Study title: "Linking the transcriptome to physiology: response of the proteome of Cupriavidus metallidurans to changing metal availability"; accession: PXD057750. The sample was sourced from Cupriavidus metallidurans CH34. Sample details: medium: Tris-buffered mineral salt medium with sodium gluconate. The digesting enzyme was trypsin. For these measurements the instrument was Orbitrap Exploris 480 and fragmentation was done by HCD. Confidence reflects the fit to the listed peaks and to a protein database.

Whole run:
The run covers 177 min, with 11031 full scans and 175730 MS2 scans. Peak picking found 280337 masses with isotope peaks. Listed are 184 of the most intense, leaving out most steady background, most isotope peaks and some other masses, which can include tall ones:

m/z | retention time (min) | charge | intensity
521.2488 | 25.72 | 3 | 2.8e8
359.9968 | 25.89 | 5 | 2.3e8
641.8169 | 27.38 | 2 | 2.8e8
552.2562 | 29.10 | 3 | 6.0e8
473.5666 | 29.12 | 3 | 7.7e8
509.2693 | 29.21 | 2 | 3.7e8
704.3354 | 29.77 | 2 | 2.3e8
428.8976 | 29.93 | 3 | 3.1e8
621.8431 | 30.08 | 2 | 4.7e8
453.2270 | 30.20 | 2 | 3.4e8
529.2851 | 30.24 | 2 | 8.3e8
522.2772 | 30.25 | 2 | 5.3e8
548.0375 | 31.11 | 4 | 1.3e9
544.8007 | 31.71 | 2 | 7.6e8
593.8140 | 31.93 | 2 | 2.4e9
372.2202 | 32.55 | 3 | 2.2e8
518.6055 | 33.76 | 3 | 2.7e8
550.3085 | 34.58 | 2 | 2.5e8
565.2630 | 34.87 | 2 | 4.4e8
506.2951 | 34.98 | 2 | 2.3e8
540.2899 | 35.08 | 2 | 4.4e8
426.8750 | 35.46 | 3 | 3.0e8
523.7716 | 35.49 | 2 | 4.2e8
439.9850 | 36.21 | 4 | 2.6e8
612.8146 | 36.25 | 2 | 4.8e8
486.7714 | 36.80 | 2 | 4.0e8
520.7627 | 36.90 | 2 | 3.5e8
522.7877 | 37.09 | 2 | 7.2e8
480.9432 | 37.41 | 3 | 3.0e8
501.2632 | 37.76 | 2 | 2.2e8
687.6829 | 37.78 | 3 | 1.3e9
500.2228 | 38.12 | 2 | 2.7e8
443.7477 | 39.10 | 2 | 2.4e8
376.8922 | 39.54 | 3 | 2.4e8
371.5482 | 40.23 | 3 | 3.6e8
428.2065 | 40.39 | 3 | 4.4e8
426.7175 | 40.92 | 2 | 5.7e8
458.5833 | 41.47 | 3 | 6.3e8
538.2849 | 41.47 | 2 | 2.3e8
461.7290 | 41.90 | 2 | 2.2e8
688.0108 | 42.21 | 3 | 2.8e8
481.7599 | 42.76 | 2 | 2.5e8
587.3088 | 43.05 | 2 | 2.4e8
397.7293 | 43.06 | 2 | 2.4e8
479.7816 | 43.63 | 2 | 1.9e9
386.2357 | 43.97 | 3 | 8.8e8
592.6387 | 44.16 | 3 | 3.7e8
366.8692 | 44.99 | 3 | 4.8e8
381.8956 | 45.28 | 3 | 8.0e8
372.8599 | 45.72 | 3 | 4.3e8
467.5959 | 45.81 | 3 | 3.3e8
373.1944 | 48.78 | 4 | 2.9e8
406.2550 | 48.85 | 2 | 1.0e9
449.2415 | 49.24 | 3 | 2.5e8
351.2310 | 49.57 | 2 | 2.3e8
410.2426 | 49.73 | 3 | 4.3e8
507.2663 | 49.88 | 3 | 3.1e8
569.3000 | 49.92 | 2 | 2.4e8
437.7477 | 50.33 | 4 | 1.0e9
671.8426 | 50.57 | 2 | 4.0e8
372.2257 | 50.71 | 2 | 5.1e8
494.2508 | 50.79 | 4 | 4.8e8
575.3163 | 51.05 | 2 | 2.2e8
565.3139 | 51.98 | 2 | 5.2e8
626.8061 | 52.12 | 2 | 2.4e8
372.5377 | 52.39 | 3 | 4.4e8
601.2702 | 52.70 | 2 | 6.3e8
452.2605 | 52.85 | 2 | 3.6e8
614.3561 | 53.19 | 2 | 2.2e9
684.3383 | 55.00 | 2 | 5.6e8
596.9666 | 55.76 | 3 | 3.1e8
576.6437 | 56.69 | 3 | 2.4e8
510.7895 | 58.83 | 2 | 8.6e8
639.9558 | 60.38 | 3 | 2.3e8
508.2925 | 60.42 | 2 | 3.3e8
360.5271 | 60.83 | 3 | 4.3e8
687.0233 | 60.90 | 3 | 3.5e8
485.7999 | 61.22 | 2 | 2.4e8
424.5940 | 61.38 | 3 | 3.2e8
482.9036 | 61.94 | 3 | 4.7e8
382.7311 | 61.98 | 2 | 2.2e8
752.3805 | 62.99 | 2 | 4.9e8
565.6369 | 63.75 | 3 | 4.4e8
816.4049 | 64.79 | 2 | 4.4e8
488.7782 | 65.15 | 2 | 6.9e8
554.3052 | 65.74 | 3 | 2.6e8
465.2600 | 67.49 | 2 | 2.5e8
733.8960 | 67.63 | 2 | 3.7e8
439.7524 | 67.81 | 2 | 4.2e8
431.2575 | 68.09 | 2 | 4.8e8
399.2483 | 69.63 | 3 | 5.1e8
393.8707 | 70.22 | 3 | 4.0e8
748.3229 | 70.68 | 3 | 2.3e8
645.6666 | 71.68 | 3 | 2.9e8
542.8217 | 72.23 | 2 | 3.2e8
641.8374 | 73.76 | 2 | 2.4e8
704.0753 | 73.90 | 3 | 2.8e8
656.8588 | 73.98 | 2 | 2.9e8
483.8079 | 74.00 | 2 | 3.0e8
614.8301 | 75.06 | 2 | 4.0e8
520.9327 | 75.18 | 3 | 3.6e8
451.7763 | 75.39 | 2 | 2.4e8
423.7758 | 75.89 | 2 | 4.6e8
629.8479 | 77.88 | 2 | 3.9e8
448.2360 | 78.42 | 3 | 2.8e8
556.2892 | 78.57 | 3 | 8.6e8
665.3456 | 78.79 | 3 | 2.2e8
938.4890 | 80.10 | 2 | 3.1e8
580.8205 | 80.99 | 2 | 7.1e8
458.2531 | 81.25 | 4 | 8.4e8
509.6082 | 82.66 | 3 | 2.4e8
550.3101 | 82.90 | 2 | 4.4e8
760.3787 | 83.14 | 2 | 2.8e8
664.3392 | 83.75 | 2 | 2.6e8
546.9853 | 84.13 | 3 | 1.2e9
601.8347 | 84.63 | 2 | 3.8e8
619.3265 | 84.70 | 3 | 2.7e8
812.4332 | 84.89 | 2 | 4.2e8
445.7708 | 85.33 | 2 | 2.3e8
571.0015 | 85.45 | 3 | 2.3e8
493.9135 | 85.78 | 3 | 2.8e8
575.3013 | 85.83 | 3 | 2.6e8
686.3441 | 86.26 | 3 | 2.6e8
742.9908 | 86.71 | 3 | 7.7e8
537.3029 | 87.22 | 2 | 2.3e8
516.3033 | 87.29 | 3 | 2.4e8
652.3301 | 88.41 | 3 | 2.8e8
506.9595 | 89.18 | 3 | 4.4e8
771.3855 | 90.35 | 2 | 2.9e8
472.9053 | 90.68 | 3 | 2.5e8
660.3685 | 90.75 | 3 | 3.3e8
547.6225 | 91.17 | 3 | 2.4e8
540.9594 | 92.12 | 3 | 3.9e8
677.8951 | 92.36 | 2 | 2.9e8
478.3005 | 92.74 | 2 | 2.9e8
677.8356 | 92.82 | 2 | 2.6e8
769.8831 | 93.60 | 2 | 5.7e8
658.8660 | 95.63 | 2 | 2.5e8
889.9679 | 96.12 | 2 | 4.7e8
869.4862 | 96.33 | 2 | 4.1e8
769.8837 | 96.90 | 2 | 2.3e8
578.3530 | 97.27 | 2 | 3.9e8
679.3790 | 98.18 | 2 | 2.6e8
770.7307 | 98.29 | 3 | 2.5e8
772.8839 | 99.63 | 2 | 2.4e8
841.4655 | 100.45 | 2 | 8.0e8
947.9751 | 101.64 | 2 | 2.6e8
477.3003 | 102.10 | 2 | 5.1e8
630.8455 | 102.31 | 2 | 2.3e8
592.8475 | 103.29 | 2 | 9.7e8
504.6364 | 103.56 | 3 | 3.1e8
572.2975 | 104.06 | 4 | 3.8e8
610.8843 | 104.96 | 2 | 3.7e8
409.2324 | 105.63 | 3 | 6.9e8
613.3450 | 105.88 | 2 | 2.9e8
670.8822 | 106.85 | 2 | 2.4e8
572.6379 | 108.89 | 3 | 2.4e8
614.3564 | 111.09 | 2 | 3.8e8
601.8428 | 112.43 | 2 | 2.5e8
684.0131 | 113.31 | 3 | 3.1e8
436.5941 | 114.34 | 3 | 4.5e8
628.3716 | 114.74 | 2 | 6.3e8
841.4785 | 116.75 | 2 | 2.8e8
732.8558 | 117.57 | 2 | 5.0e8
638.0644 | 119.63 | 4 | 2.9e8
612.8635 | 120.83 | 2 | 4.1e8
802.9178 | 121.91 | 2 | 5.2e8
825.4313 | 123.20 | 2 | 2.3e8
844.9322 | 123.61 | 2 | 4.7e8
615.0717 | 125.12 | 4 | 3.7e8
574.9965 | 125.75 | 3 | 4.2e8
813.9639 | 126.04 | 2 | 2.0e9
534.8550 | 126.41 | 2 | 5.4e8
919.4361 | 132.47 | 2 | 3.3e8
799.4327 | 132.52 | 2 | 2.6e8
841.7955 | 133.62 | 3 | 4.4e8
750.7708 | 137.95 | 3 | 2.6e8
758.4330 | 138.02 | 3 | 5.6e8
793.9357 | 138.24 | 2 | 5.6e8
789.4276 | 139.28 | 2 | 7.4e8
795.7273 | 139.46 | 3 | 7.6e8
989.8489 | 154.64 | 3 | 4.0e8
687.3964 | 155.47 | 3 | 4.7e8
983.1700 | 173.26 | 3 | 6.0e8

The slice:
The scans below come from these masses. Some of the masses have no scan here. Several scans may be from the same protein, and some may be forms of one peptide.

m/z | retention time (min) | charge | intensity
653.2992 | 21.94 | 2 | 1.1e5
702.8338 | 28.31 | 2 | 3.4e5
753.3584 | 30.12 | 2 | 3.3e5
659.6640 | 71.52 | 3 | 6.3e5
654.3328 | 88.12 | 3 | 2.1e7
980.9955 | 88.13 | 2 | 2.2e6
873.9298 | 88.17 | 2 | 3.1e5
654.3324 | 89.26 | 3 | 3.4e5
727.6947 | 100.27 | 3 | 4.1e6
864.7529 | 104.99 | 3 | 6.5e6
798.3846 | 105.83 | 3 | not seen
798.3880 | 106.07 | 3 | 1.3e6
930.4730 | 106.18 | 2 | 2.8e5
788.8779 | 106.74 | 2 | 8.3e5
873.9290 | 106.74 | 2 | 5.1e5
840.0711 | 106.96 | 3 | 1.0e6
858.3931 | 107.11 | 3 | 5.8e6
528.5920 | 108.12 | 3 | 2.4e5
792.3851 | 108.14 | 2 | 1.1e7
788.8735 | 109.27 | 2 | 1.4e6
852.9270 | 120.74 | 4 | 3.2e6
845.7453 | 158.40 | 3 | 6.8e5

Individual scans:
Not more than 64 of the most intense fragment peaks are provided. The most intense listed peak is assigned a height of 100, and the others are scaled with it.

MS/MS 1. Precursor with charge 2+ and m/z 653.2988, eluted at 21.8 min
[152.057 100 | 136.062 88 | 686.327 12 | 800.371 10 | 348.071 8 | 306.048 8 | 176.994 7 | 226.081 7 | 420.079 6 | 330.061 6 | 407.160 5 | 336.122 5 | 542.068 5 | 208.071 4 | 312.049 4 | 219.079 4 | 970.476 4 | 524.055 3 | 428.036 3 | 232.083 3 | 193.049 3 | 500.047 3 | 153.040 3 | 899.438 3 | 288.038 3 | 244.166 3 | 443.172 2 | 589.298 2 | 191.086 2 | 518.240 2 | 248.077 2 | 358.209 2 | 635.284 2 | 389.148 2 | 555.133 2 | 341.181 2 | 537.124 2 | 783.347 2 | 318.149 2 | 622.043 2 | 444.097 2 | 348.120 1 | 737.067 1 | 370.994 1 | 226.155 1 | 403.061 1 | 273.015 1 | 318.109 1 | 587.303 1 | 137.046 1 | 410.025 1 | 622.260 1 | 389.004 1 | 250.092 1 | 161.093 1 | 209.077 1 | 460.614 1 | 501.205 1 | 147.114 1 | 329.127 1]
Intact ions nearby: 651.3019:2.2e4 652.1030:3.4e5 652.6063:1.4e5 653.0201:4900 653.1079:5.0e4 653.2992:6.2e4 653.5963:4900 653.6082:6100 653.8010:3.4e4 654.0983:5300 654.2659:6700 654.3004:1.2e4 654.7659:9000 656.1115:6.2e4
Candidate sequences:
  STM[Oxidation]AVNPAC[Carbamidomethyl]NPK | very strong
Fragment matches: 686.327 [y6], 800.371 [y7], 407.160 [b4], 336.122 [b3], 970.476 [y9], 899.438 [y8], 244.166 [y2], 518.240 [y4], 358.209 [y3], 389.148 [b4-H2O], 341.181 [y3-NH3], 783.347 [y7-NH3], 226.155 [y2-H2O], 318.109 [b3-H2O], 161.093 [a2], 147.114 [y1]

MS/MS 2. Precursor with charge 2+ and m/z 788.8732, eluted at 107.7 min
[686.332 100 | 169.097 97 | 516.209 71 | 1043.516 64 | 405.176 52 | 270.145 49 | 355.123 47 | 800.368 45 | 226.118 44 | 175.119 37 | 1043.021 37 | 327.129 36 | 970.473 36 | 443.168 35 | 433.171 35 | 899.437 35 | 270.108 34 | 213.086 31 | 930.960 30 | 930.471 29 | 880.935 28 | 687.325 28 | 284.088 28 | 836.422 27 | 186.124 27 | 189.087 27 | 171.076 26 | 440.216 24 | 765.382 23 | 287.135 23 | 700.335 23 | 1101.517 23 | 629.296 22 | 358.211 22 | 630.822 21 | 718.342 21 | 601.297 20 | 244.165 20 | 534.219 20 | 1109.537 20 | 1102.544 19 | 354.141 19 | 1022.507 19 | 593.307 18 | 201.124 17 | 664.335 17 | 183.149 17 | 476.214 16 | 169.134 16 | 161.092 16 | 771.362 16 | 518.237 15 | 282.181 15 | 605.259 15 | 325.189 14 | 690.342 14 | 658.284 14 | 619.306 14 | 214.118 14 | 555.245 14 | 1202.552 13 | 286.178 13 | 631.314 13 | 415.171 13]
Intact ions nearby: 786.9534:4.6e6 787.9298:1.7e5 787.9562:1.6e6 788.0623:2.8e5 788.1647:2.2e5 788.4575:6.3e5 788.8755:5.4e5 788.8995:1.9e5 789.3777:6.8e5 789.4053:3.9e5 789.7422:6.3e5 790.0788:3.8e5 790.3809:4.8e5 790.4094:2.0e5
Relative to scan 1, the neutral mass is about 271.15 Da heavier. Recurring here: scan 1's y2, y3, y4, y6, y7, y8 and y9.
Candidate sequences:
  STVSTMAVNPAC[Carbamidomethyl]NPK | very strong
Fragment matches: 686.332 [y6], 270.145 [b3-H2O], 800.368 [y7], 970.473 [y9], 443.168 [internal NPAC[Carbamidomethyl]], 899.437 [y8], 189.087 [b2], 171.076 [b2-H2O], 1101.517 [y10], 358.211 [y3], 244.165 [y2], 161.092 [a2], 518.237 [y4], 1202.552 [y11]

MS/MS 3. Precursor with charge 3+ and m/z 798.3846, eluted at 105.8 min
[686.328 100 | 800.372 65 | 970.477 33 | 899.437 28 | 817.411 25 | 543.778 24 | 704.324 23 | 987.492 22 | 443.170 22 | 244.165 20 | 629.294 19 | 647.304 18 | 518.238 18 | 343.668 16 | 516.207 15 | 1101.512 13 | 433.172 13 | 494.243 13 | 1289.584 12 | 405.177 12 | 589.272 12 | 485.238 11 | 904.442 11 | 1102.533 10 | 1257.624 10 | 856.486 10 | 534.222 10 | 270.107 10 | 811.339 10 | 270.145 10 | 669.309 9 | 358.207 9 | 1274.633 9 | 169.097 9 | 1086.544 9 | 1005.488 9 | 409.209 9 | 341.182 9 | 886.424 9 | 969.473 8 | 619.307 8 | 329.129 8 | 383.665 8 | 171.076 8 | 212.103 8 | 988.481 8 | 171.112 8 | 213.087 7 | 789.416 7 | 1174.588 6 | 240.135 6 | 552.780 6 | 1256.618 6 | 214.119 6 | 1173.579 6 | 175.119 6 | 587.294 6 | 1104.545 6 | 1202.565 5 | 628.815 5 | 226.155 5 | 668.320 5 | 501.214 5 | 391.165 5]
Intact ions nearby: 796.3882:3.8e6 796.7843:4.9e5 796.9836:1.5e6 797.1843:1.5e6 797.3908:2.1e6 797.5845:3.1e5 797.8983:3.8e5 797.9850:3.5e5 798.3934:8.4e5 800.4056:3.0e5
Compared with scan 2, this peptide measures about 816.40 Da heavier. Recurring here: that scan's y3, y4, y6, y7, y8, y9, y10 and y11. Shifted by that mass: scan 2's b2 to 1005.488 (b10 here).
Candidate sequences:
  PDGYTIGISTVSTMAVNPAC[Carbamidomethyl]NPK | very strong
Fragment matches: 686.328 [y6], 800.372 [y7], 970.477 [y9], 899.437 [y8], 817.411 [b8], 704.324 [b7], 443.170 [internal NPAC[Carbamidomethyl]], 244.165 [y2], 629.294 [b6-H2O], 647.304 [b6], 518.238 [y4], 343.668 [y6++], 516.207 [b5-H2O], 1101.512 [y10], 433.172 [b4], 1289.584 [y12], 405.177 [a4], 589.272 [y5], 904.442 [b9], 534.222 [b5], 270.107 [b3], 669.309 [y6-NH3], 358.207 [y3], 1274.633 [b13-H2O], 169.097 [internal PA], 1086.544 [b11-H2O], 1005.488 [b10], 341.182 [y3-NH3], 886.424 [b9-H2O], 619.307 [a6], 329.129 [internal PAC[Carbamidomethyl]], 212.103 [internal NP], 171.112 [internal IG], 213.087 [b2], 789.416 [a8], 1174.588 [b12-H2O M+1], 214.119 [internal VN], 1173.579 [b12-H2O], 1104.545 [b11], 1202.565 [y11], 226.155 [y2-H2O], 501.214 [y4-NH3], 391.165 [internal STMA]

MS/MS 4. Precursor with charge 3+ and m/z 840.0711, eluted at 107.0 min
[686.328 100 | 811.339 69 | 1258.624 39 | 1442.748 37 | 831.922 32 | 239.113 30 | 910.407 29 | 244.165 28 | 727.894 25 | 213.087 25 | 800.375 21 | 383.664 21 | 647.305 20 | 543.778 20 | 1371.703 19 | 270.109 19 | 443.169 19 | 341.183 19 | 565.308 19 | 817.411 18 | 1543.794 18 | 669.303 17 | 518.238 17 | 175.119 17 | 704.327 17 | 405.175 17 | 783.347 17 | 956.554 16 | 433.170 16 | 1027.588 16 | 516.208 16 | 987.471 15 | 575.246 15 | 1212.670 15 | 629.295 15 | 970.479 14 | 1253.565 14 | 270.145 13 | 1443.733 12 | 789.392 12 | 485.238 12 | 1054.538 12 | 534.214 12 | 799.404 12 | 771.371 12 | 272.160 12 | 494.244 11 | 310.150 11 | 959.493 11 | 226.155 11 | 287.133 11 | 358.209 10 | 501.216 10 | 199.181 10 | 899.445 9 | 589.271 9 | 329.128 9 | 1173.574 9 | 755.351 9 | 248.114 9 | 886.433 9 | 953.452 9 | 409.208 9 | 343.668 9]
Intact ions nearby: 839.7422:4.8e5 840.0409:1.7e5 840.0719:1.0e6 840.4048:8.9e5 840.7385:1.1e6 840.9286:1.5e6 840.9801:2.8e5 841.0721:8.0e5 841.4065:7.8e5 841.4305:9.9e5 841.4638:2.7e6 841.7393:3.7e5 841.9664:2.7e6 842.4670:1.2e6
Candidate sequences: unidentified

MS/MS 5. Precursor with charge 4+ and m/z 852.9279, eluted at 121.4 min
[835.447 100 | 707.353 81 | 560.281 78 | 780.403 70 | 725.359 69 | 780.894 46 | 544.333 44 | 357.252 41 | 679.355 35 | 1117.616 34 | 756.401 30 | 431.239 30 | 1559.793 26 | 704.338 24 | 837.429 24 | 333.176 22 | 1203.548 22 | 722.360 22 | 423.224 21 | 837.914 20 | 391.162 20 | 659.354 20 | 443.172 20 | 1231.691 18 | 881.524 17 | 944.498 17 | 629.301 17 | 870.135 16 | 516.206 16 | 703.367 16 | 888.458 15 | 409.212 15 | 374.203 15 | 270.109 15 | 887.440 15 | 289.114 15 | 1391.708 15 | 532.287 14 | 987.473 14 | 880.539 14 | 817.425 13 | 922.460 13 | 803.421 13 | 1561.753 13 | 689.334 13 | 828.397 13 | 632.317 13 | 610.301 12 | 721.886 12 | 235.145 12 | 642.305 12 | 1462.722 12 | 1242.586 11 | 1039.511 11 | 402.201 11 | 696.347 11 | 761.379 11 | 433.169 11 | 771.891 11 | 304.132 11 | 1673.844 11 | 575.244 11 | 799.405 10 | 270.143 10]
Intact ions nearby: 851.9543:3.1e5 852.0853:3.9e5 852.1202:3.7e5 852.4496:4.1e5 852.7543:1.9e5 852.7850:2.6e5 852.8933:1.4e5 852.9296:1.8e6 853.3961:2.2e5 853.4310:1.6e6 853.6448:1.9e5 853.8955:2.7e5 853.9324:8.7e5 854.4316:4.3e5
Candidate sequences:
  AAPDGYTIGISTVSTMAVNPAC[Carbamidomethyl]NPK[Carbamidomethyl]LSYDPIK | weak
Fragment matches: 835.447 [y7], 780.403 [y13++], 357.252 [y3], 1117.616 [y9], 1559.793 [y13], 837.429 [y14++], 722.360 [y6], 391.162 [internal STMA], 443.172 [internal NPAC[Carbamidomethyl]], 1231.691 [y10], 270.109 [internal PDG], 1391.708 [y11], 922.460 [y16++], 828.397 [b9-H2O], 1462.722 [y12], 696.347 [y11++], 761.379 [internal PK[Carbamidomethyl]LSYD], 433.169 [internal PDGY], 771.891 [y13-NH3++], 304.132 [internal TMA], 1673.844 [y14], 575.244 [b6]

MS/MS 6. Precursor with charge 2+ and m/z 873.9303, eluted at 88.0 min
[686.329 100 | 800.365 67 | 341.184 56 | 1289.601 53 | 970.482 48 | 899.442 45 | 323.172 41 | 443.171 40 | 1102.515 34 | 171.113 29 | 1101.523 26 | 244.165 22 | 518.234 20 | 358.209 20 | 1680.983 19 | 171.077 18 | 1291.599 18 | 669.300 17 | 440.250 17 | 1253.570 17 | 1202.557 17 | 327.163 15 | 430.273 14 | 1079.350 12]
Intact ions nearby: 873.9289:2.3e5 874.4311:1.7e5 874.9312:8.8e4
Relative to scan 2, the neutral mass is about 170.11 Da heavier. Shared peaks include scan 2's y3, y4, y6, y7, y8, y9, y10 and y11.
Candidate sequences:
  GISTVSTMAVNPAC[Carbamidomethyl]NPK | very strong
Fragment matches: 686.329 [y6], 800.365 [y7], 341.184 [b4-H2O], 1289.601 [y12], 970.482 [y9], 899.442 [y8], 443.171 [internal NPAC[Carbamidomethyl]], 171.113 [b2], 1101.523 [y10], 244.165 [y2], 518.234 [y4], 358.209 [y3], 669.300 [y6-NH3], 440.250 [b5-H2O], 1202.557 [y11]

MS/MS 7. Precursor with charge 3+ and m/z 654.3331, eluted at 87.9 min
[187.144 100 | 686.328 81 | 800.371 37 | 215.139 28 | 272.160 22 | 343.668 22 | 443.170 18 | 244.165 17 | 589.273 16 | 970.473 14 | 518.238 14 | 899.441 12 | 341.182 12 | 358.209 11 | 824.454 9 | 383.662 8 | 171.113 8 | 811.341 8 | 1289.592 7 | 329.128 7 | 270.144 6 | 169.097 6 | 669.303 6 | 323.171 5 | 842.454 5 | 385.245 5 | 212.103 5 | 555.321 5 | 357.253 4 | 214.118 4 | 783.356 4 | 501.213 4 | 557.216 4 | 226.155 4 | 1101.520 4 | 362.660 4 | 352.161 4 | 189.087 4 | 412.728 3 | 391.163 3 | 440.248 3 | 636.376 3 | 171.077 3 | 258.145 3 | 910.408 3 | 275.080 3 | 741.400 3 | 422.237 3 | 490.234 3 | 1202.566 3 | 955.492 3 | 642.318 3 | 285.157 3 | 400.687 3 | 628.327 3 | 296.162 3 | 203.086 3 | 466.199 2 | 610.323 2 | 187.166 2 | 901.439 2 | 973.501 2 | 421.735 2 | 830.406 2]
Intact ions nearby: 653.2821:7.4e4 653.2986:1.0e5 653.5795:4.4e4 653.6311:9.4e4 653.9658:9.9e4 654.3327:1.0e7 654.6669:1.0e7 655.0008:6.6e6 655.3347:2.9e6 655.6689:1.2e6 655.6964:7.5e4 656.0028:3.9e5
Relative to scan 6, the neutral mass is about 214.13 Da heavier. Shared peaks include scan 6's y4, y6, y7, y8, y9, y10, y11 and y12. Shifted by that mass: scan 6's b2 to 385.245 (b4 here).
Candidate sequences:
  TIGISTVSTMAVNPAC[Carbamidomethyl]NPK | very strong
Fragment matches: 187.144 [a2], 686.328 [y6], 800.371 [y7], 215.139 [b2], 272.160 [b3], 343.668 [y6++], 443.170 [internal NPAC[Carbamidomethyl]], 244.165 [y2], 589.273 [y5], 970.473 [y9], 518.238 [y4], 899.441 [y8], 341.182 [y3-NH3], 358.209 [y3], 171.113 [internal IG], 1289.592 [y12], 329.128 [internal PAC[Carbamidomethyl]], 169.097 [internal PA], 669.303 [y6-NH3], 842.454 [b9-H2O], 385.245 [b4], 212.103 [internal NP], 214.118 [internal VN], 501.213 [y4-NH3], 226.155 [y2-H2O], 1101.520 [y10], 189.087 [internal ST], 391.163 [internal STMA], 171.077 [internal ST-H2O], 258.145 [internal GIS], 275.080 [internal C[Carbamidomethyl]N], 1202.566 [y11], 285.157 [internal AVN], 400.687 [y7++], 203.086 [internal MA], 973.501 [b10-H2O]

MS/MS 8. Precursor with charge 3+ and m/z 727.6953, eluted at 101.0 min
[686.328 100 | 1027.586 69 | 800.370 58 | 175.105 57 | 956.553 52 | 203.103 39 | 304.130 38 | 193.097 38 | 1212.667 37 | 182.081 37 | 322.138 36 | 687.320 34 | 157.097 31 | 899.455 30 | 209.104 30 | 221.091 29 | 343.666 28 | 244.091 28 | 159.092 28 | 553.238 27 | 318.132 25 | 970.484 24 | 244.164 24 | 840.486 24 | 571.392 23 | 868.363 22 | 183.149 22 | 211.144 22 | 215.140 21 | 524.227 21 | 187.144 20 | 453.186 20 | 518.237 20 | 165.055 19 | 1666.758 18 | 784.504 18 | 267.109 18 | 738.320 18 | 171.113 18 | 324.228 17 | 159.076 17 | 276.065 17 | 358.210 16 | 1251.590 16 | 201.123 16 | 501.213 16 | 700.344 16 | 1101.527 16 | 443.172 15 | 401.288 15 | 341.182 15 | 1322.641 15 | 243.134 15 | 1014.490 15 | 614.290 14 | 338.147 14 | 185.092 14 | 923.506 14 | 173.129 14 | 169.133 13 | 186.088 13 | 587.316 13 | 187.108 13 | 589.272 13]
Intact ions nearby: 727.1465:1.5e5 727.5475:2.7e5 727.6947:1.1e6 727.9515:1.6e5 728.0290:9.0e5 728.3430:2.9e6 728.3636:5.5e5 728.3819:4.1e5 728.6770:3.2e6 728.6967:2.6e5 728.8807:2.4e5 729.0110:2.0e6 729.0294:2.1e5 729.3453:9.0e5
Compared with scan 3, the neutral mass is about 212.07 Da lighter. Shared peaks include scan 3's y4, y5, y6, y6++, y7, y8, y9 and y10.
Candidate sequences:
  GYTIGISTVSTMAVNPAC[Carbamidomethyl]NPK | very strong
Fragment matches: 686.328 [y6], 800.370 [y7], 304.130 [b3-H2O], 193.097 [a2], 322.138 [b3], 899.455 [y8], 221.091 [b2], 343.666 [y6++], 970.484 [y9], 244.164 [y2], 518.237 [y4], 358.210 [y3], 501.213 [y4-NH3], 1101.527 [y10], 443.172 [internal NPAC[Carbamidomethyl]], 341.182 [y3-NH3], 587.316 [b6-H2O], 589.272 [y5]

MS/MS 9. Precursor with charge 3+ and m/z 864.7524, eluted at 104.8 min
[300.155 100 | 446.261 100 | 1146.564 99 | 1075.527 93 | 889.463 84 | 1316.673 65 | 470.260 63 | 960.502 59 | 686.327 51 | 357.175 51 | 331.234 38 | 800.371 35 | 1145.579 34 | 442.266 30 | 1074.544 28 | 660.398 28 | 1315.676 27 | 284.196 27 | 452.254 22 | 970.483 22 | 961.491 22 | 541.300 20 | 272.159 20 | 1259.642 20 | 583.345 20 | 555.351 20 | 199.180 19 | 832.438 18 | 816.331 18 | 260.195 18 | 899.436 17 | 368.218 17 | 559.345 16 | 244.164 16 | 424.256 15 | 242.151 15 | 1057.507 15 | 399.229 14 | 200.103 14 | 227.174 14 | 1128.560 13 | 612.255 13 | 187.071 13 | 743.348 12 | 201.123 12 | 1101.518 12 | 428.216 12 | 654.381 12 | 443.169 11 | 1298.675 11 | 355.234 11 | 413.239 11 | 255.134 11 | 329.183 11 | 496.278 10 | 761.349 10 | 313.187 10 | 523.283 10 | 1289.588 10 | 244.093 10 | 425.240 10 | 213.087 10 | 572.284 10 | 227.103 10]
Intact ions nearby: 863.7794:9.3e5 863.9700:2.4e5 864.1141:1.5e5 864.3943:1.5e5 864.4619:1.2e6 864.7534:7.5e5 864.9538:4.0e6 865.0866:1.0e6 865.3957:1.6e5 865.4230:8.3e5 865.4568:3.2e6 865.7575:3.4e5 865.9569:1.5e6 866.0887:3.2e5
Candidate sequences:
  [Carbamidomethyl]-AAPDGYTIGISTVSTMAVNPAC[Carbamidomethyl]NPK | very weak
Fragment matches: 686.327 [y6], 800.371 [y7], 970.483 [y9], 899.436 [y8], 244.164 [y2], 200.103 [b2], 1101.518 [y10], 1289.588 [y12]

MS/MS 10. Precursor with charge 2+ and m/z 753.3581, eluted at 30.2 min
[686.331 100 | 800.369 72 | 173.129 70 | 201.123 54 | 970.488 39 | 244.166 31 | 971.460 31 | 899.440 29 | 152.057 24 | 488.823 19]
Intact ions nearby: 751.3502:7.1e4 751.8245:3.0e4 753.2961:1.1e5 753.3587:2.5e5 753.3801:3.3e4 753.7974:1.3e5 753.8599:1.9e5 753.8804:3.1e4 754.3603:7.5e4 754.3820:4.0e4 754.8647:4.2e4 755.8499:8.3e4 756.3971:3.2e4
Relative to scan 1, this peptide measures about 200.12 Da heavier. The peaks in common include scan 1's y2, y6, y7, y8 and y9.
Candidate sequences:
  TVSTM[Oxidation]AVNPAC[Carbamidomethyl]NPK | strong
Fragment matches: 686.331 [y6], 800.369 [y7], 173.129 [a2], 201.123 [b2], 970.488 [y9], 244.166 [y2], 971.460 [b10-NH3], 899.440 [y8]

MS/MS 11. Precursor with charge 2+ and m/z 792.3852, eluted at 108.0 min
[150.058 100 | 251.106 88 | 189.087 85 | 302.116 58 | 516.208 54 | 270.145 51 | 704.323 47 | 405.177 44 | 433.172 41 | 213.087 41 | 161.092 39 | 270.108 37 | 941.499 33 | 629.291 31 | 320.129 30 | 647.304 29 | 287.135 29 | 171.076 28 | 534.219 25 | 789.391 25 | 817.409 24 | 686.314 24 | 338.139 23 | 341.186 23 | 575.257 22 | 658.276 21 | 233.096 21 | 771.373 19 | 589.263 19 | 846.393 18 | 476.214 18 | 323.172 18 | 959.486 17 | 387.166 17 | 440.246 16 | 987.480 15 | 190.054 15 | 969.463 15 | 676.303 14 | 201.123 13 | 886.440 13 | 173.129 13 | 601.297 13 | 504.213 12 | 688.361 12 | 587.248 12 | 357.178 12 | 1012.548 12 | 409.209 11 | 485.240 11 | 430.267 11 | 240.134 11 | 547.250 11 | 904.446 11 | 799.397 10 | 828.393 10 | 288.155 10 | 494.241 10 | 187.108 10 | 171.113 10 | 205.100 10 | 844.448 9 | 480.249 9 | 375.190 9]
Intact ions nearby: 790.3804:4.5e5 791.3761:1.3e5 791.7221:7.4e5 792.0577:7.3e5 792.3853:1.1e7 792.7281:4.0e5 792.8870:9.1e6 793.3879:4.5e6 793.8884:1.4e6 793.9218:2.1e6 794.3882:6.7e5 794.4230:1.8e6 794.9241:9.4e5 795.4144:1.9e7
Candidate sequences:
  AAPDGYTIGISTVSTM | very strong
Fragment matches: 150.058 [y1], 251.106 [y2], 270.145 [internal STV-H2O], 433.172 [internal PDGY], 270.108 [internal PDG], 320.129 [y3-H2O], 647.304 [internal PDGYTI], 534.219 [internal PDGYT], 789.391 [b8], 338.139 [y3], 575.257 [b6], 658.276 [b7-H2O], 233.096 [y2-H2O], 771.373 [b8-H2O], 846.393 [b9], 959.486 [b10], 676.303 [b7], 240.134 [b3], 547.250 [a6], 828.393 [b9-H2O], 288.155 [internal STV], 375.190 [internal STVS]

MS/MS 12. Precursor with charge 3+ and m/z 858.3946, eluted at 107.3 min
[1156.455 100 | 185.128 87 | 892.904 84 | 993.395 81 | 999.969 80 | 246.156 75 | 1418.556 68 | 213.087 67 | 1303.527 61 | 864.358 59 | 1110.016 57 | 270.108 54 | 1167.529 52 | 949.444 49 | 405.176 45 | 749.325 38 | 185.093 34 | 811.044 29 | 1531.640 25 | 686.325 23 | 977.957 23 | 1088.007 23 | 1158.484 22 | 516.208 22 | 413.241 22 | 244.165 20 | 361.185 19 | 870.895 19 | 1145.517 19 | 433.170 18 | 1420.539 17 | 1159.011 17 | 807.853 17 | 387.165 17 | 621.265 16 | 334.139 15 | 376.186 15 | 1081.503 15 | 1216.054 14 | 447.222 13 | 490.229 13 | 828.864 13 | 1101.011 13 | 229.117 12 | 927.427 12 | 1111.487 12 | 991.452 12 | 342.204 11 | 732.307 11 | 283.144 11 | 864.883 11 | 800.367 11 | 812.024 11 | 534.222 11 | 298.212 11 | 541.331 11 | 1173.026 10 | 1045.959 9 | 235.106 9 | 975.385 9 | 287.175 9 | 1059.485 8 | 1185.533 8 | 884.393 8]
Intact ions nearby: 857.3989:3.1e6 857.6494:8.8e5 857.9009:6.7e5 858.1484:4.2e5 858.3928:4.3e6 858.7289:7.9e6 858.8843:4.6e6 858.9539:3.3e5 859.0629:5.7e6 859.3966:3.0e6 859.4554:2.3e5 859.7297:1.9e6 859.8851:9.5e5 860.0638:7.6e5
Candidate sequences: no reliable match

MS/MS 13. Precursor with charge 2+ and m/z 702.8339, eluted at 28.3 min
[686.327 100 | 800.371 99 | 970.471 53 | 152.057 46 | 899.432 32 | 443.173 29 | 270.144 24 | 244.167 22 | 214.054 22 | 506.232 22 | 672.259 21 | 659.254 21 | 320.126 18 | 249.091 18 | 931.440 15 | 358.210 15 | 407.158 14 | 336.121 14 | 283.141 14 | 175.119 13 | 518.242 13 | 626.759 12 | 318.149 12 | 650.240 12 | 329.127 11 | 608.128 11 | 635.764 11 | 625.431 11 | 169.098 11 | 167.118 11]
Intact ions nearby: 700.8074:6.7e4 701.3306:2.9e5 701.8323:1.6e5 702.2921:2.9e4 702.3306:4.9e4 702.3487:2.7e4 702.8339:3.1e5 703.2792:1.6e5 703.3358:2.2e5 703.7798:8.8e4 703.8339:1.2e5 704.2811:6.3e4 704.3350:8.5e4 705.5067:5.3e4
Relative to scan 1, the neutral mass is about 99.07 Da heavier. Recurring here: scan 1's y2, y3, y4, y6, y7, y8 and y9. Moved by the same mass: scan 1's b4 to 506.232 (b5 here).
Candidate sequences:
  VSTM[Oxidation]AVNPAC[Carbamidomethyl]NPK | very strong
Fragment matches: 686.327 [y6], 800.371 [y7], 970.471 [y9], 899.432 [y8], 443.173 [internal NPAC[Carbamidomethyl]], 270.144 [b3-H2O], 244.167 [y2], 506.232 [b5], 320.126 [internal TM[Oxidation]A], 249.091 [internal TM[Oxidation]], 358.210 [y3], 407.158 [internal STM[Oxidation]A], 336.121 [internal STM[Oxidation]], 283.141 [internal NPA], 518.242 [y4], 318.149 [internal M[Oxidation]AV], 329.127 [internal PAC[Carbamidomethyl]], 169.098 [b2-H2O]

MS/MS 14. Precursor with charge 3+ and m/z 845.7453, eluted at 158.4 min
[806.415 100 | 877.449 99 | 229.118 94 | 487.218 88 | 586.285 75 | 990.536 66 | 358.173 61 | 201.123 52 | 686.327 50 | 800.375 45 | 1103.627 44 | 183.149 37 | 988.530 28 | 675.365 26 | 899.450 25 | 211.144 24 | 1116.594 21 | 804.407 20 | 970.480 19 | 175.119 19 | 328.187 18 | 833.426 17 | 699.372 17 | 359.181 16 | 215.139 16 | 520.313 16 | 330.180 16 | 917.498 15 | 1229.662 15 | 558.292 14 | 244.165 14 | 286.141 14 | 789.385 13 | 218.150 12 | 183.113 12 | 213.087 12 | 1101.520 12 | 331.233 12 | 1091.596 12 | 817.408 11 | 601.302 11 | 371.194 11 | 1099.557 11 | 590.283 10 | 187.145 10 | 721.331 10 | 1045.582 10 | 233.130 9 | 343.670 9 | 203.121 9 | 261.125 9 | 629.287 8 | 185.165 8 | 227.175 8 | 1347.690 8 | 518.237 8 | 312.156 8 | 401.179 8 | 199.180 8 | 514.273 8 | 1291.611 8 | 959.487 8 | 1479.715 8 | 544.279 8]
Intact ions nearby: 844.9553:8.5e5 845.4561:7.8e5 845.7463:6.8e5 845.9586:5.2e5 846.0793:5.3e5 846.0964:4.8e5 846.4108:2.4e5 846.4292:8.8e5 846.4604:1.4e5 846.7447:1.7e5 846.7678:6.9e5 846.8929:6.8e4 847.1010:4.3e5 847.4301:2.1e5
Against scan 3, the neutral mass is about 142.08 Da heavier. Shared peaks include scan 3's y2, y4, y6, y6++, y7, y8, y9 and y10. Shifted by that mass: that scan's b6 to 789.385 (b8 here), b8 to 959.487 (b10 here).
Candidate sequences:
  AAPDGYTIGISTVSTMAVNPAC[Carbamidomethyl]NPK | strong
Fragment matches: 686.327 [y6], 800.375 [y7], 899.450 [y8], 970.480 [y9], 244.165 [y2], 789.385 [b8], 1101.520 [y10], 343.670 [y6++], 518.237 [y4], 959.487 [b10]
Apparently also in the isolation window: DLVDFMVSGPVM[Oxidation]IQALEGESAIAK, 3+, precursor 846.10. Ions: 218.150 [y2], 229.118 [b2], 328.187 [b3], 331.233 [y3], 590.283 [b5], 675.365 [y7], 804.407 [y8], 917.498 [y9], 988.530 [y10], 1116.594 [y11]

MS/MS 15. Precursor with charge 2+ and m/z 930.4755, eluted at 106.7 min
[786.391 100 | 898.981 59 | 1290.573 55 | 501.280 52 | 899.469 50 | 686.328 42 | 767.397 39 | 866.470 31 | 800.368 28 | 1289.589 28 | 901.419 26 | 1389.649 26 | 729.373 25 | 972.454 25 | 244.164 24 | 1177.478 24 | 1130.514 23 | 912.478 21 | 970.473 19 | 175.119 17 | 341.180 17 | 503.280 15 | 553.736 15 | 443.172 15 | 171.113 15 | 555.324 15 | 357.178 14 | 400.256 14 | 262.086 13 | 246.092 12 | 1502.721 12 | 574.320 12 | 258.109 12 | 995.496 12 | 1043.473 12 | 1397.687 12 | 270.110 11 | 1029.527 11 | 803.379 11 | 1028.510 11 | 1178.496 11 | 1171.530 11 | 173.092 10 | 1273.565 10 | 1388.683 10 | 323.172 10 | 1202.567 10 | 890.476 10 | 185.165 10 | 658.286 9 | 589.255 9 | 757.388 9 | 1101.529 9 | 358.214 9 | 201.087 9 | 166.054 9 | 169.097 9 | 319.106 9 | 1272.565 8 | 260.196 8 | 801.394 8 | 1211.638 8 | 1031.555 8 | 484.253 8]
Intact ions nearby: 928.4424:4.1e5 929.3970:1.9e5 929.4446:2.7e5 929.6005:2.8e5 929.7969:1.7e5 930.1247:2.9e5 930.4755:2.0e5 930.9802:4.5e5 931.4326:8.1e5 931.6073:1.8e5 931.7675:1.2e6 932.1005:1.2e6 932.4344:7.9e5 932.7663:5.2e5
Against scan 7, the neutral mass is about 101.04 Da lighter. The peaks in common include scan 7's y2, y3, y6, y7, y9, y10, y11 and y12. Shifted by that mass: that scan's b3 to 171.113 (b2 here).
Candidate sequences:
  IGISTVSTMAVNPAC[Carbamidomethyl]NPK | very strong
Fragment matches: 686.328 [y6], 800.368 [y7], 1289.589 [y12], 244.164 [y2], 970.473 [y9], 341.180 [y3-NH3], 443.172 [internal NPAC[Carbamidomethyl]], 171.113 [b2], 1502.721 [b15], 1273.565 [y12-NH3 M+1], 1388.683 [y13], 1202.567 [y11], 890.476 [b9], 1101.529 [y10], 358.214 [y3], 1272.565 [y12-NH3]

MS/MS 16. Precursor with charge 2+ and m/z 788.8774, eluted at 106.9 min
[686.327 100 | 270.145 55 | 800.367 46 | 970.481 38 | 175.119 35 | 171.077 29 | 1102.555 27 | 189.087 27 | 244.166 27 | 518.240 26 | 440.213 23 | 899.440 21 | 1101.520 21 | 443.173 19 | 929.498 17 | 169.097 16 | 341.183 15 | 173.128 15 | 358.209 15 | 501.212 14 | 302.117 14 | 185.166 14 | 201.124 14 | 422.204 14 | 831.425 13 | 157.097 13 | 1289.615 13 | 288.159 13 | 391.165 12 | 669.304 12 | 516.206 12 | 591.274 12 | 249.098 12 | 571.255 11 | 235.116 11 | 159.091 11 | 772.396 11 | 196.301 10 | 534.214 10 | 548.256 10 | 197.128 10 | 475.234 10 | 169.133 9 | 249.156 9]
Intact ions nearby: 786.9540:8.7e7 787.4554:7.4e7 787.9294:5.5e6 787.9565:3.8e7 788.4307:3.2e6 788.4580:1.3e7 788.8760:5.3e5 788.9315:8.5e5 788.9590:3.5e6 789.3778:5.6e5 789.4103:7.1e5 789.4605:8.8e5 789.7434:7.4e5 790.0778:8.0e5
Same precursor as scan 2. Recurring here: scan 2's y2, y3, y4, y6, y7, y8, y9 and y10.
Candidate sequences:
  STVSTMAVNPAC[Carbamidomethyl]NPK | very strong
Fragment matches: 686.327 [y6], 270.145 [b3-H2O], 800.367 [y7], 970.481 [y9], 171.077 [b2-H2O], 189.087 [b2], 244.166 [y2], 518.240 [y4], 899.440 [y8], 1101.520 [y10], 443.173 [internal NPAC[Carbamidomethyl]], 169.097 [internal PA], 341.183 [y3-NH3], 173.128 [internal TV-CO], 358.209 [y3], 501.212 [y4-NH3], 201.124 [internal TV], 391.165 [internal STMA], 669.304 [y6-NH3]

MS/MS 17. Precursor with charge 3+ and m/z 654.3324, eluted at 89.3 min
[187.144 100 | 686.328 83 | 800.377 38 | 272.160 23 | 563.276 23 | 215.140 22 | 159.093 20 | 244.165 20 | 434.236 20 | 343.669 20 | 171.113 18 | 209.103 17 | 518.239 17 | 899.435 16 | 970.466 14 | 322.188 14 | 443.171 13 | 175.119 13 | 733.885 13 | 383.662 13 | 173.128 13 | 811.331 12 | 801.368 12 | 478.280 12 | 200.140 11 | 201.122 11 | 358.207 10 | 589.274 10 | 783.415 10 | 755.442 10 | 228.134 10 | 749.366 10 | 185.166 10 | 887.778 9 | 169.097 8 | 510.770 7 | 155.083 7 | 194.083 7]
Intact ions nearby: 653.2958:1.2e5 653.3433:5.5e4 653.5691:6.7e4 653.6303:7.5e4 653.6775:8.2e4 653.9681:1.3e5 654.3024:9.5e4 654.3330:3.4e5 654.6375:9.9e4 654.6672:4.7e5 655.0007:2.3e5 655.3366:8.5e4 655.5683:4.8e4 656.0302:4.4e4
Same precursor as scan 7. Shared peaks include that scan's y3, y4, y5, y6, y6++, y7, y8 and y9.
Candidate sequences:
  TIGISTVSTMAVNPAC[Carbamidomethyl]NPK | very strong
Fragment matches: 187.144 [a2], 686.328 [y6], 800.377 [y7], 272.160 [b3], 215.140 [b2], 244.165 [y2], 343.669 [y6++], 171.113 [internal IG], 518.239 [y4], 899.435 [y8], 970.466 [y9], 443.171 [internal NPAC[Carbamidomethyl]], 173.128 [internal IS-CO], 201.122 [internal IS], 358.207 [y3], 589.274 [y5], 169.097 [internal PA]

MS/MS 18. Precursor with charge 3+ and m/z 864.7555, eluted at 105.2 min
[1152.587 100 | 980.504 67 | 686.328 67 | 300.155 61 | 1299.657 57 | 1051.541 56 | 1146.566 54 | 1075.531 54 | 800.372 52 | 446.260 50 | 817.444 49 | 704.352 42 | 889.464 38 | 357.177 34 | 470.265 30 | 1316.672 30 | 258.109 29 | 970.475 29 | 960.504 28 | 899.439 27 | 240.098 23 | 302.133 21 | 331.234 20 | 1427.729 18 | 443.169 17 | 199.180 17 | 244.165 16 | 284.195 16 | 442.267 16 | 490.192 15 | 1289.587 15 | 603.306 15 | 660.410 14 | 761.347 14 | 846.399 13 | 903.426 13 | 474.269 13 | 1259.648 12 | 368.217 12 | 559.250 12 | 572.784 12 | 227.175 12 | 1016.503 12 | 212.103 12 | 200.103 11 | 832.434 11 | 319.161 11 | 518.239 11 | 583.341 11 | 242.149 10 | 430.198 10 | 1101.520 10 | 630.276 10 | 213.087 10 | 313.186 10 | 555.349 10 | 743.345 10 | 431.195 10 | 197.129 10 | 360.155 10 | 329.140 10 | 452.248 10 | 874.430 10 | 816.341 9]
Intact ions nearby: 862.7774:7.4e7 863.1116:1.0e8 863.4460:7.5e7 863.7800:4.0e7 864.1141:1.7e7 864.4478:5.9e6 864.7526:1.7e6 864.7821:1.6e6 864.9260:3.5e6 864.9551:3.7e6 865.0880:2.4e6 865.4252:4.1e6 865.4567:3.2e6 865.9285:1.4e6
Relative to scan 14, this peptide measures about 57.03 Da heavier. The peaks in common include scan 14's y2, y4, y6, y7, y8, y9 and y10. Moved by the same mass: that scan's b8 to 846.399, b10 to 1016.503.
Candidate sequences:
  [Carbamidomethyl]-AAPDGYTIGISTVSTMAVNPAC[Carbamidomethyl]NPK | moderate
Fragment matches: 686.328 [y6], 800.372 [y7], 970.475 [y9], 899.439 [y8], 244.165 [y2], 1289.587 [y12], 846.399 [b8], 903.426 [b9], 1016.503 [b10], 200.103 [b2], 518.239 [y4], 1101.520 [y10]

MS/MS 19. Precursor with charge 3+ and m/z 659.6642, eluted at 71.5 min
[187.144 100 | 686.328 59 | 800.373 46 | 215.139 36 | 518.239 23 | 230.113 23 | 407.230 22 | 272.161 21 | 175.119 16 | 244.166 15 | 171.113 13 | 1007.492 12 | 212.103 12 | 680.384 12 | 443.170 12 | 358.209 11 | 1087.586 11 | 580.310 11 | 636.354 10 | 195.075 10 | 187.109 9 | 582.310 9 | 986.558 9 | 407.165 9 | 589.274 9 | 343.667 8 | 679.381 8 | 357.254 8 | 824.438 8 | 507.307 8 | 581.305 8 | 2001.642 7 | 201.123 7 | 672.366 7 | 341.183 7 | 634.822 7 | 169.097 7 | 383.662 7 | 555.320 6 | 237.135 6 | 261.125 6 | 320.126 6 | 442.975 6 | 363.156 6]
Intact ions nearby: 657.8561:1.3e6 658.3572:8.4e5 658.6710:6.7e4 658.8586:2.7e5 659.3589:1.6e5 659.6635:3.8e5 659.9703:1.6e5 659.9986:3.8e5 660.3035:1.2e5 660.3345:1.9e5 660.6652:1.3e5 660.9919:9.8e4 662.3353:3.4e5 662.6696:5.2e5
Against scan 7, this peptide measures about 15.99 Da heavier. The peaks in common include scan 7's b3, y2, y3, y4, y5, y6, y6++ and y7.
Candidate sequences:
  TIGISTVSTM[Oxidation]AVNPAC[Carbamidomethyl]NPK | very strong
Fragment matches: 187.144 [a2], 686.328 [y6], 800.373 [y7], 215.139 [b2], 518.239 [y4], 272.161 [b3], 244.166 [y2], 171.113 [internal IG], 212.103 [internal NP], 443.170 [internal NPAC[Carbamidomethyl]], 358.209 [y3], 187.109 [internal VS], 589.274 [y5], 343.667 [y6++], 201.123 [internal IS], 341.183 [y3-NH3], 169.097 [internal PA], 555.320 [b6-H2O], 320.126 [internal TM[Oxidation]A]

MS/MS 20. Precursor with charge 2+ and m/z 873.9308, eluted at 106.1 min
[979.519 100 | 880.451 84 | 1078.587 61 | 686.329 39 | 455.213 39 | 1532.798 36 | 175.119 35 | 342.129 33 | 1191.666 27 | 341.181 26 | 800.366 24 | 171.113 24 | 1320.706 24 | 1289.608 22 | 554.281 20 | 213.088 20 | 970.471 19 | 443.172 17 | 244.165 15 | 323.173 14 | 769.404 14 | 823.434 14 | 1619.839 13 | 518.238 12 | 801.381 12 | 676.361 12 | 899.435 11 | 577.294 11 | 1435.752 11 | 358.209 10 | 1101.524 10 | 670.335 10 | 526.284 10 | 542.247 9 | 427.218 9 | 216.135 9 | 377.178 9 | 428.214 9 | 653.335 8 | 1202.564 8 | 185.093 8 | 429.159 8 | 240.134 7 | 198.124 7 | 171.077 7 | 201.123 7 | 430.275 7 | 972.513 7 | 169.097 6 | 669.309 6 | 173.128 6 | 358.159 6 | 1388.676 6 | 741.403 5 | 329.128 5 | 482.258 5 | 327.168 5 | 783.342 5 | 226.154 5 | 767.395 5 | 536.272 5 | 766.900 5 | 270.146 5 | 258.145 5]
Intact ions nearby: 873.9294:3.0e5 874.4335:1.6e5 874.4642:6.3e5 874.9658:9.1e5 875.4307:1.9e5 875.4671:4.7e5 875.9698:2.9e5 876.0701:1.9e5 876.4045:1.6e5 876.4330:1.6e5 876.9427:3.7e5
Same precursor as scan 6, but 18 min later. The peaks in common include that scan's y4, y6, y7, y8, y9, y10, y11 and y12.
Candidate sequences:
  GISTVSTMAVNPAC[Carbamidomethyl]NPK | very strong
Fragment matches: 686.329 [y6], 341.181 [b4-H2O], 800.366 [y7], 171.113 [b2], 1289.608 [y12], 970.471 [y9], 443.172 [internal NPAC[Carbamidomethyl]], 244.165 [y2], 518.238 [y4], 899.435 [y8], 358.209 [y3], 1101.524 [y10], 1202.564 [y11], 240.134 [b3-H2O], 669.309 [y6-NH3], 1388.676 [y13], 329.128 [internal PAC[Carbamidomethyl]], 783.342 [y7-NH3], 226.154 [y2-H2O], 258.145 [b3]

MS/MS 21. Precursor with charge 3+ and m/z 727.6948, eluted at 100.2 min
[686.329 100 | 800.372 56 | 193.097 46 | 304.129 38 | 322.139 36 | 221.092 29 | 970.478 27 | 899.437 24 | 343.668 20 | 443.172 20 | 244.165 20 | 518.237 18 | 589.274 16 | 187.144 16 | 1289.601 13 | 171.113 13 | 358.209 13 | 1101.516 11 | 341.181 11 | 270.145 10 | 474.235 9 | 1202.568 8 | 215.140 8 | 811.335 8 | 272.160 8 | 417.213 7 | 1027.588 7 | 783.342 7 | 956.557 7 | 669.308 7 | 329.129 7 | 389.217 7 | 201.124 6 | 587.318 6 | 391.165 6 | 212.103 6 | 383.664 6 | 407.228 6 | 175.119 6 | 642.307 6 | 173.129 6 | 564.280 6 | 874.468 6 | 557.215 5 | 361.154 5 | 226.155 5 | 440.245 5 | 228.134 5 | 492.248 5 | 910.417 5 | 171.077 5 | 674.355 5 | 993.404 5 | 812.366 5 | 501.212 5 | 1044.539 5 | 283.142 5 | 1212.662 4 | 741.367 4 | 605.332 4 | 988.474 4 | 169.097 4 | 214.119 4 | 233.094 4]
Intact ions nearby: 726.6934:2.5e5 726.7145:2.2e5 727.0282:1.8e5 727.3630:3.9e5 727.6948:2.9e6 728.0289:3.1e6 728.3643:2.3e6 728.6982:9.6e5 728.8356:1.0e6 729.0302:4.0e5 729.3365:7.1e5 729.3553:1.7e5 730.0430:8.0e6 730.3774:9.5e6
The same precursor as scan 8. Shared peaks include that scan's y4, y5, y6, y6++, y7, y8, y9 and y10.
Candidate sequences:
  GYTIGISTVSTMAVNPAC[Carbamidomethyl]NPK | very strong
Fragment matches: 686.329 [y6], 800.372 [y7], 193.097 [a2], 304.129 [b3-H2O], 322.139 [b3], 221.092 [b2], 970.478 [y9], 899.437 [y8], 343.668 [y6++], 443.172 [internal NPAC[Carbamidomethyl]], 244.165 [y2], 518.237 [y4], 589.274 [y5], 187.144 [internal TI-CO], 1289.601 [y12], 171.113 [internal IG], 358.209 [y3], 1101.516 [y10], 341.181 [y3-NH3], 474.235 [b5-H2O], 1202.568 [y11], 215.140 [internal TI], 272.160 [internal TIG], 417.213 [b4-H2O], 783.342 [y7-NH3], 669.308 [y6-NH3], 329.129 [internal PAC[Carbamidomethyl]], 201.124 [internal IS], 587.318 [b6-H2O], 391.165 [internal STMA], 212.103 [internal NP], 173.129 [internal IS-CO], 874.468 [b9-H2O], 226.155 [y2-H2O], 492.248 [b5], 674.355 [b7-H2O], 501.212 [y4-NH3], 283.142 [internal NPA], 605.332 [b6], 169.097 [internal PA], 214.119 [internal VN], 233.094 [internal TM]

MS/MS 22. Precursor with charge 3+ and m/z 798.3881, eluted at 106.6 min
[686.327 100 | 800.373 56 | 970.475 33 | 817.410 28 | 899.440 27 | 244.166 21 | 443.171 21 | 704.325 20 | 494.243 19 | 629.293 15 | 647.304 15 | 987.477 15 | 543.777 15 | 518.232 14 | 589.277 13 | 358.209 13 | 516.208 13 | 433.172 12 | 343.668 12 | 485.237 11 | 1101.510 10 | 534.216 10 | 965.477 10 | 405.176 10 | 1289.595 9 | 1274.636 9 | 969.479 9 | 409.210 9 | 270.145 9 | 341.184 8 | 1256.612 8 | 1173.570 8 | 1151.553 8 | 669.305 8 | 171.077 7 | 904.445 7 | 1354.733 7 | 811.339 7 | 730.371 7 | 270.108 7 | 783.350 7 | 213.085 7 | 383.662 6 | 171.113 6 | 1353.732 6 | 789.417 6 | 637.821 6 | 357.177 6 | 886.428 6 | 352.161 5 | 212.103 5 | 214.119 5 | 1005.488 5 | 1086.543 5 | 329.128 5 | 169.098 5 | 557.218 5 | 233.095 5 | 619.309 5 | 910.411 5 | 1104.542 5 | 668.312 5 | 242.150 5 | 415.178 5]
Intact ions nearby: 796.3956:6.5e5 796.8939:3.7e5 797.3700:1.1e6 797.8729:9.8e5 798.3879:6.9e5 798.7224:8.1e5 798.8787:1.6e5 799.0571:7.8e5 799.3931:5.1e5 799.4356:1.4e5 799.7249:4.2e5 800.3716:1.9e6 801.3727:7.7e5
Same precursor as scan 3. Recurring here: scan 3's y5, y6, y6++, y7, y8, y9, y10 and y12.
Candidate sequences:
  PDGYTIGISTVSTMAVNPAC[Carbamidomethyl]NPK | very strong
Fragment matches: 686.327 [y6], 800.373 [y7], 970.475 [y9], 817.410 [b8], 899.440 [y8], 244.166 [y2], 443.171 [internal NPAC[Carbamidomethyl]], 704.325 [b7], 629.293 [b6-H2O], 647.304 [b6], 987.477 [b10-H2O], 518.232 [y4], 589.277 [y5], 358.209 [y3], 516.208 [b5-H2O], 433.172 [b4], 343.668 [y6++], 1101.510 [y10], 534.216 [b5], 405.176 [a4], 1289.595 [y12], 1274.636 [b13-H2O], 341.184 [y3-NH3], 1173.570 [b12-H2O], 669.305 [y6-NH3], 904.445 [b9], 270.108 [b3], 783.350 [y7-NH3], 213.085 [b2], 171.113 [internal IG], 789.417 [a8], 886.428 [b9-H2O], 212.103 [internal NP], 214.119 [internal VN], 1005.488 [b10], 1086.543 [b11-H2O], 329.128 [internal PAC[Carbamidomethyl]], 169.098 [internal PA], 233.095 [internal TM], 619.309 [a6]

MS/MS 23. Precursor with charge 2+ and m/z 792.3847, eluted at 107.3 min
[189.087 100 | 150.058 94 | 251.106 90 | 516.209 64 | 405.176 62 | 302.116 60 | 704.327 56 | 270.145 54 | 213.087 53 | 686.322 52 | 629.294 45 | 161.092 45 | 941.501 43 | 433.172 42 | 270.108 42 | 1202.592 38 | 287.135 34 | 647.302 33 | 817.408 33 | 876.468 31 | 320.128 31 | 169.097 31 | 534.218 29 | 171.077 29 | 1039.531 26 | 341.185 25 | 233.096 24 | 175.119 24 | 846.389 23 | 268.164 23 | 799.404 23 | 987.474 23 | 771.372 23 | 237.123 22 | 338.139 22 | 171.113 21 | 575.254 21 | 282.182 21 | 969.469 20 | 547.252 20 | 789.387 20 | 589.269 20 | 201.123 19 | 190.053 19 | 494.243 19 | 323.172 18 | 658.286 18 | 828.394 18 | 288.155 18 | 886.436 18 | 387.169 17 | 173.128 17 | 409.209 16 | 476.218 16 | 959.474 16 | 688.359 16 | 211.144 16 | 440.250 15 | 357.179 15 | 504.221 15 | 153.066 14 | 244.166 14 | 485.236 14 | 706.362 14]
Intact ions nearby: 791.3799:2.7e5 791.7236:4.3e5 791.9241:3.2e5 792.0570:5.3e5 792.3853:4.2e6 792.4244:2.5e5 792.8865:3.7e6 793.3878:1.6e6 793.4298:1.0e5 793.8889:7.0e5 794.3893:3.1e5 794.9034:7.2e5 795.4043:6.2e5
Same precursor as scan 11. Shared peaks include scan 11's b6, b8, b9, b10, y1, y2 and y3.
Candidate sequences:
  AAPDGYTIGISTVSTM | strong
Fragment matches: 150.058 [y1], 251.106 [y2], 270.145 [internal STV-H2O], 433.172 [internal PDGY], 270.108 [internal PDG], 647.302 [internal PDGYTI], 320.128 [y3-H2O], 534.218 [internal PDGYT], 233.096 [y2-H2O], 846.389 [b9], 771.372 [b8-H2O], 338.139 [y3], 575.254 [b6], 547.252 [a6], 789.387 [b8], 658.286 [b7-H2O], 828.394 [b9-H2O], 288.155 [internal STV], 959.474 [b10]

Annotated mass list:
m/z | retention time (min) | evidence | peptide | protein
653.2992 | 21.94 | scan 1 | STM[Oxidation]AVNPAC[Carbamidomethyl]NPK | bug
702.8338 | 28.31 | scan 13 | VSTM[Oxidation]AVNPAC[Carbamidomethyl]NPK | bug
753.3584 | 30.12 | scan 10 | TVSTM[Oxidation]AVNPAC[Carbamidomethyl]NPK | bug
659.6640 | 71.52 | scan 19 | TIGISTVSTM[Oxidation]AVNPAC[Carbamidomethyl]NPK | bug
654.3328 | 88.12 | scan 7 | TIGISTVSTMAVNPAC[Carbamidomethyl]NPK | bug
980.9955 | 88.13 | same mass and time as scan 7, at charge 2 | TIGISTVSTMAVNPAC[Carbamidomethyl]NPK | bug
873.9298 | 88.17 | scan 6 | GISTVSTMAVNPAC[Carbamidomethyl]NPK | bug
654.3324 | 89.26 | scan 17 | TIGISTVSTMAVNPAC[Carbamidomethyl]NPK | bug
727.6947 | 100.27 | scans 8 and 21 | GYTIGISTVSTMAVNPAC[Carbamidomethyl]NPK | bug
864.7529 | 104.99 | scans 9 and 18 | [Carbamidomethyl]-AAPDGYTIGISTVSTMAVNPAC[Carbamidomethyl]NPK (uncertain) | bug, if the peptide is right
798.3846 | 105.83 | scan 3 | PDGYTIGISTVSTMAVNPAC[Carbamidomethyl]NPK | bug
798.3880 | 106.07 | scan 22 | PDGYTIGISTVSTMAVNPAC[Carbamidomethyl]NPK | bug
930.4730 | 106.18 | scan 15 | IGISTVSTMAVNPAC[Carbamidomethyl]NPK | bug
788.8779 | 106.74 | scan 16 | STVSTMAVNPAC[Carbamidomethyl]NPK | bug
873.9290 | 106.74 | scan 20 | GISTVSTMAVNPAC[Carbamidomethyl]NPK | bug
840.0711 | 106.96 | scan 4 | unknown | -
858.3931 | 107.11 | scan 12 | unknown | -
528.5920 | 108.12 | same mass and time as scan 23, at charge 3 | AAPDGYTIGISTVSTM | bug
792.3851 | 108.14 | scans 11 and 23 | AAPDGYTIGISTVSTM | bug
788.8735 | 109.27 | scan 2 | STVSTMAVNPAC[Carbamidomethyl]NPK | bug
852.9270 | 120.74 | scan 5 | AAPDGYTIGISTVSTMAVNPAC[Carbamidomethyl]NPK[Carbamidomethyl]LSYDPIK (only a guess) | bug, if the peptide is right
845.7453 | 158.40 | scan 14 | AAPDGYTIGISTVSTMAVNPAC[Carbamidomethyl]NPK | bug

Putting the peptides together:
- Scans 1, 2, 3, 6, 7, 8, 10, 11, 13, 14, 15, 16, 17, 19, 20, 21, 22 and 23: 11 peptides of Extra-cytoplasmic Solute Receptor protein (bug, Q1LR19). These scans cover residues 84-108 of its 326 residues. Scans 5, 9 and 18 may belong here too.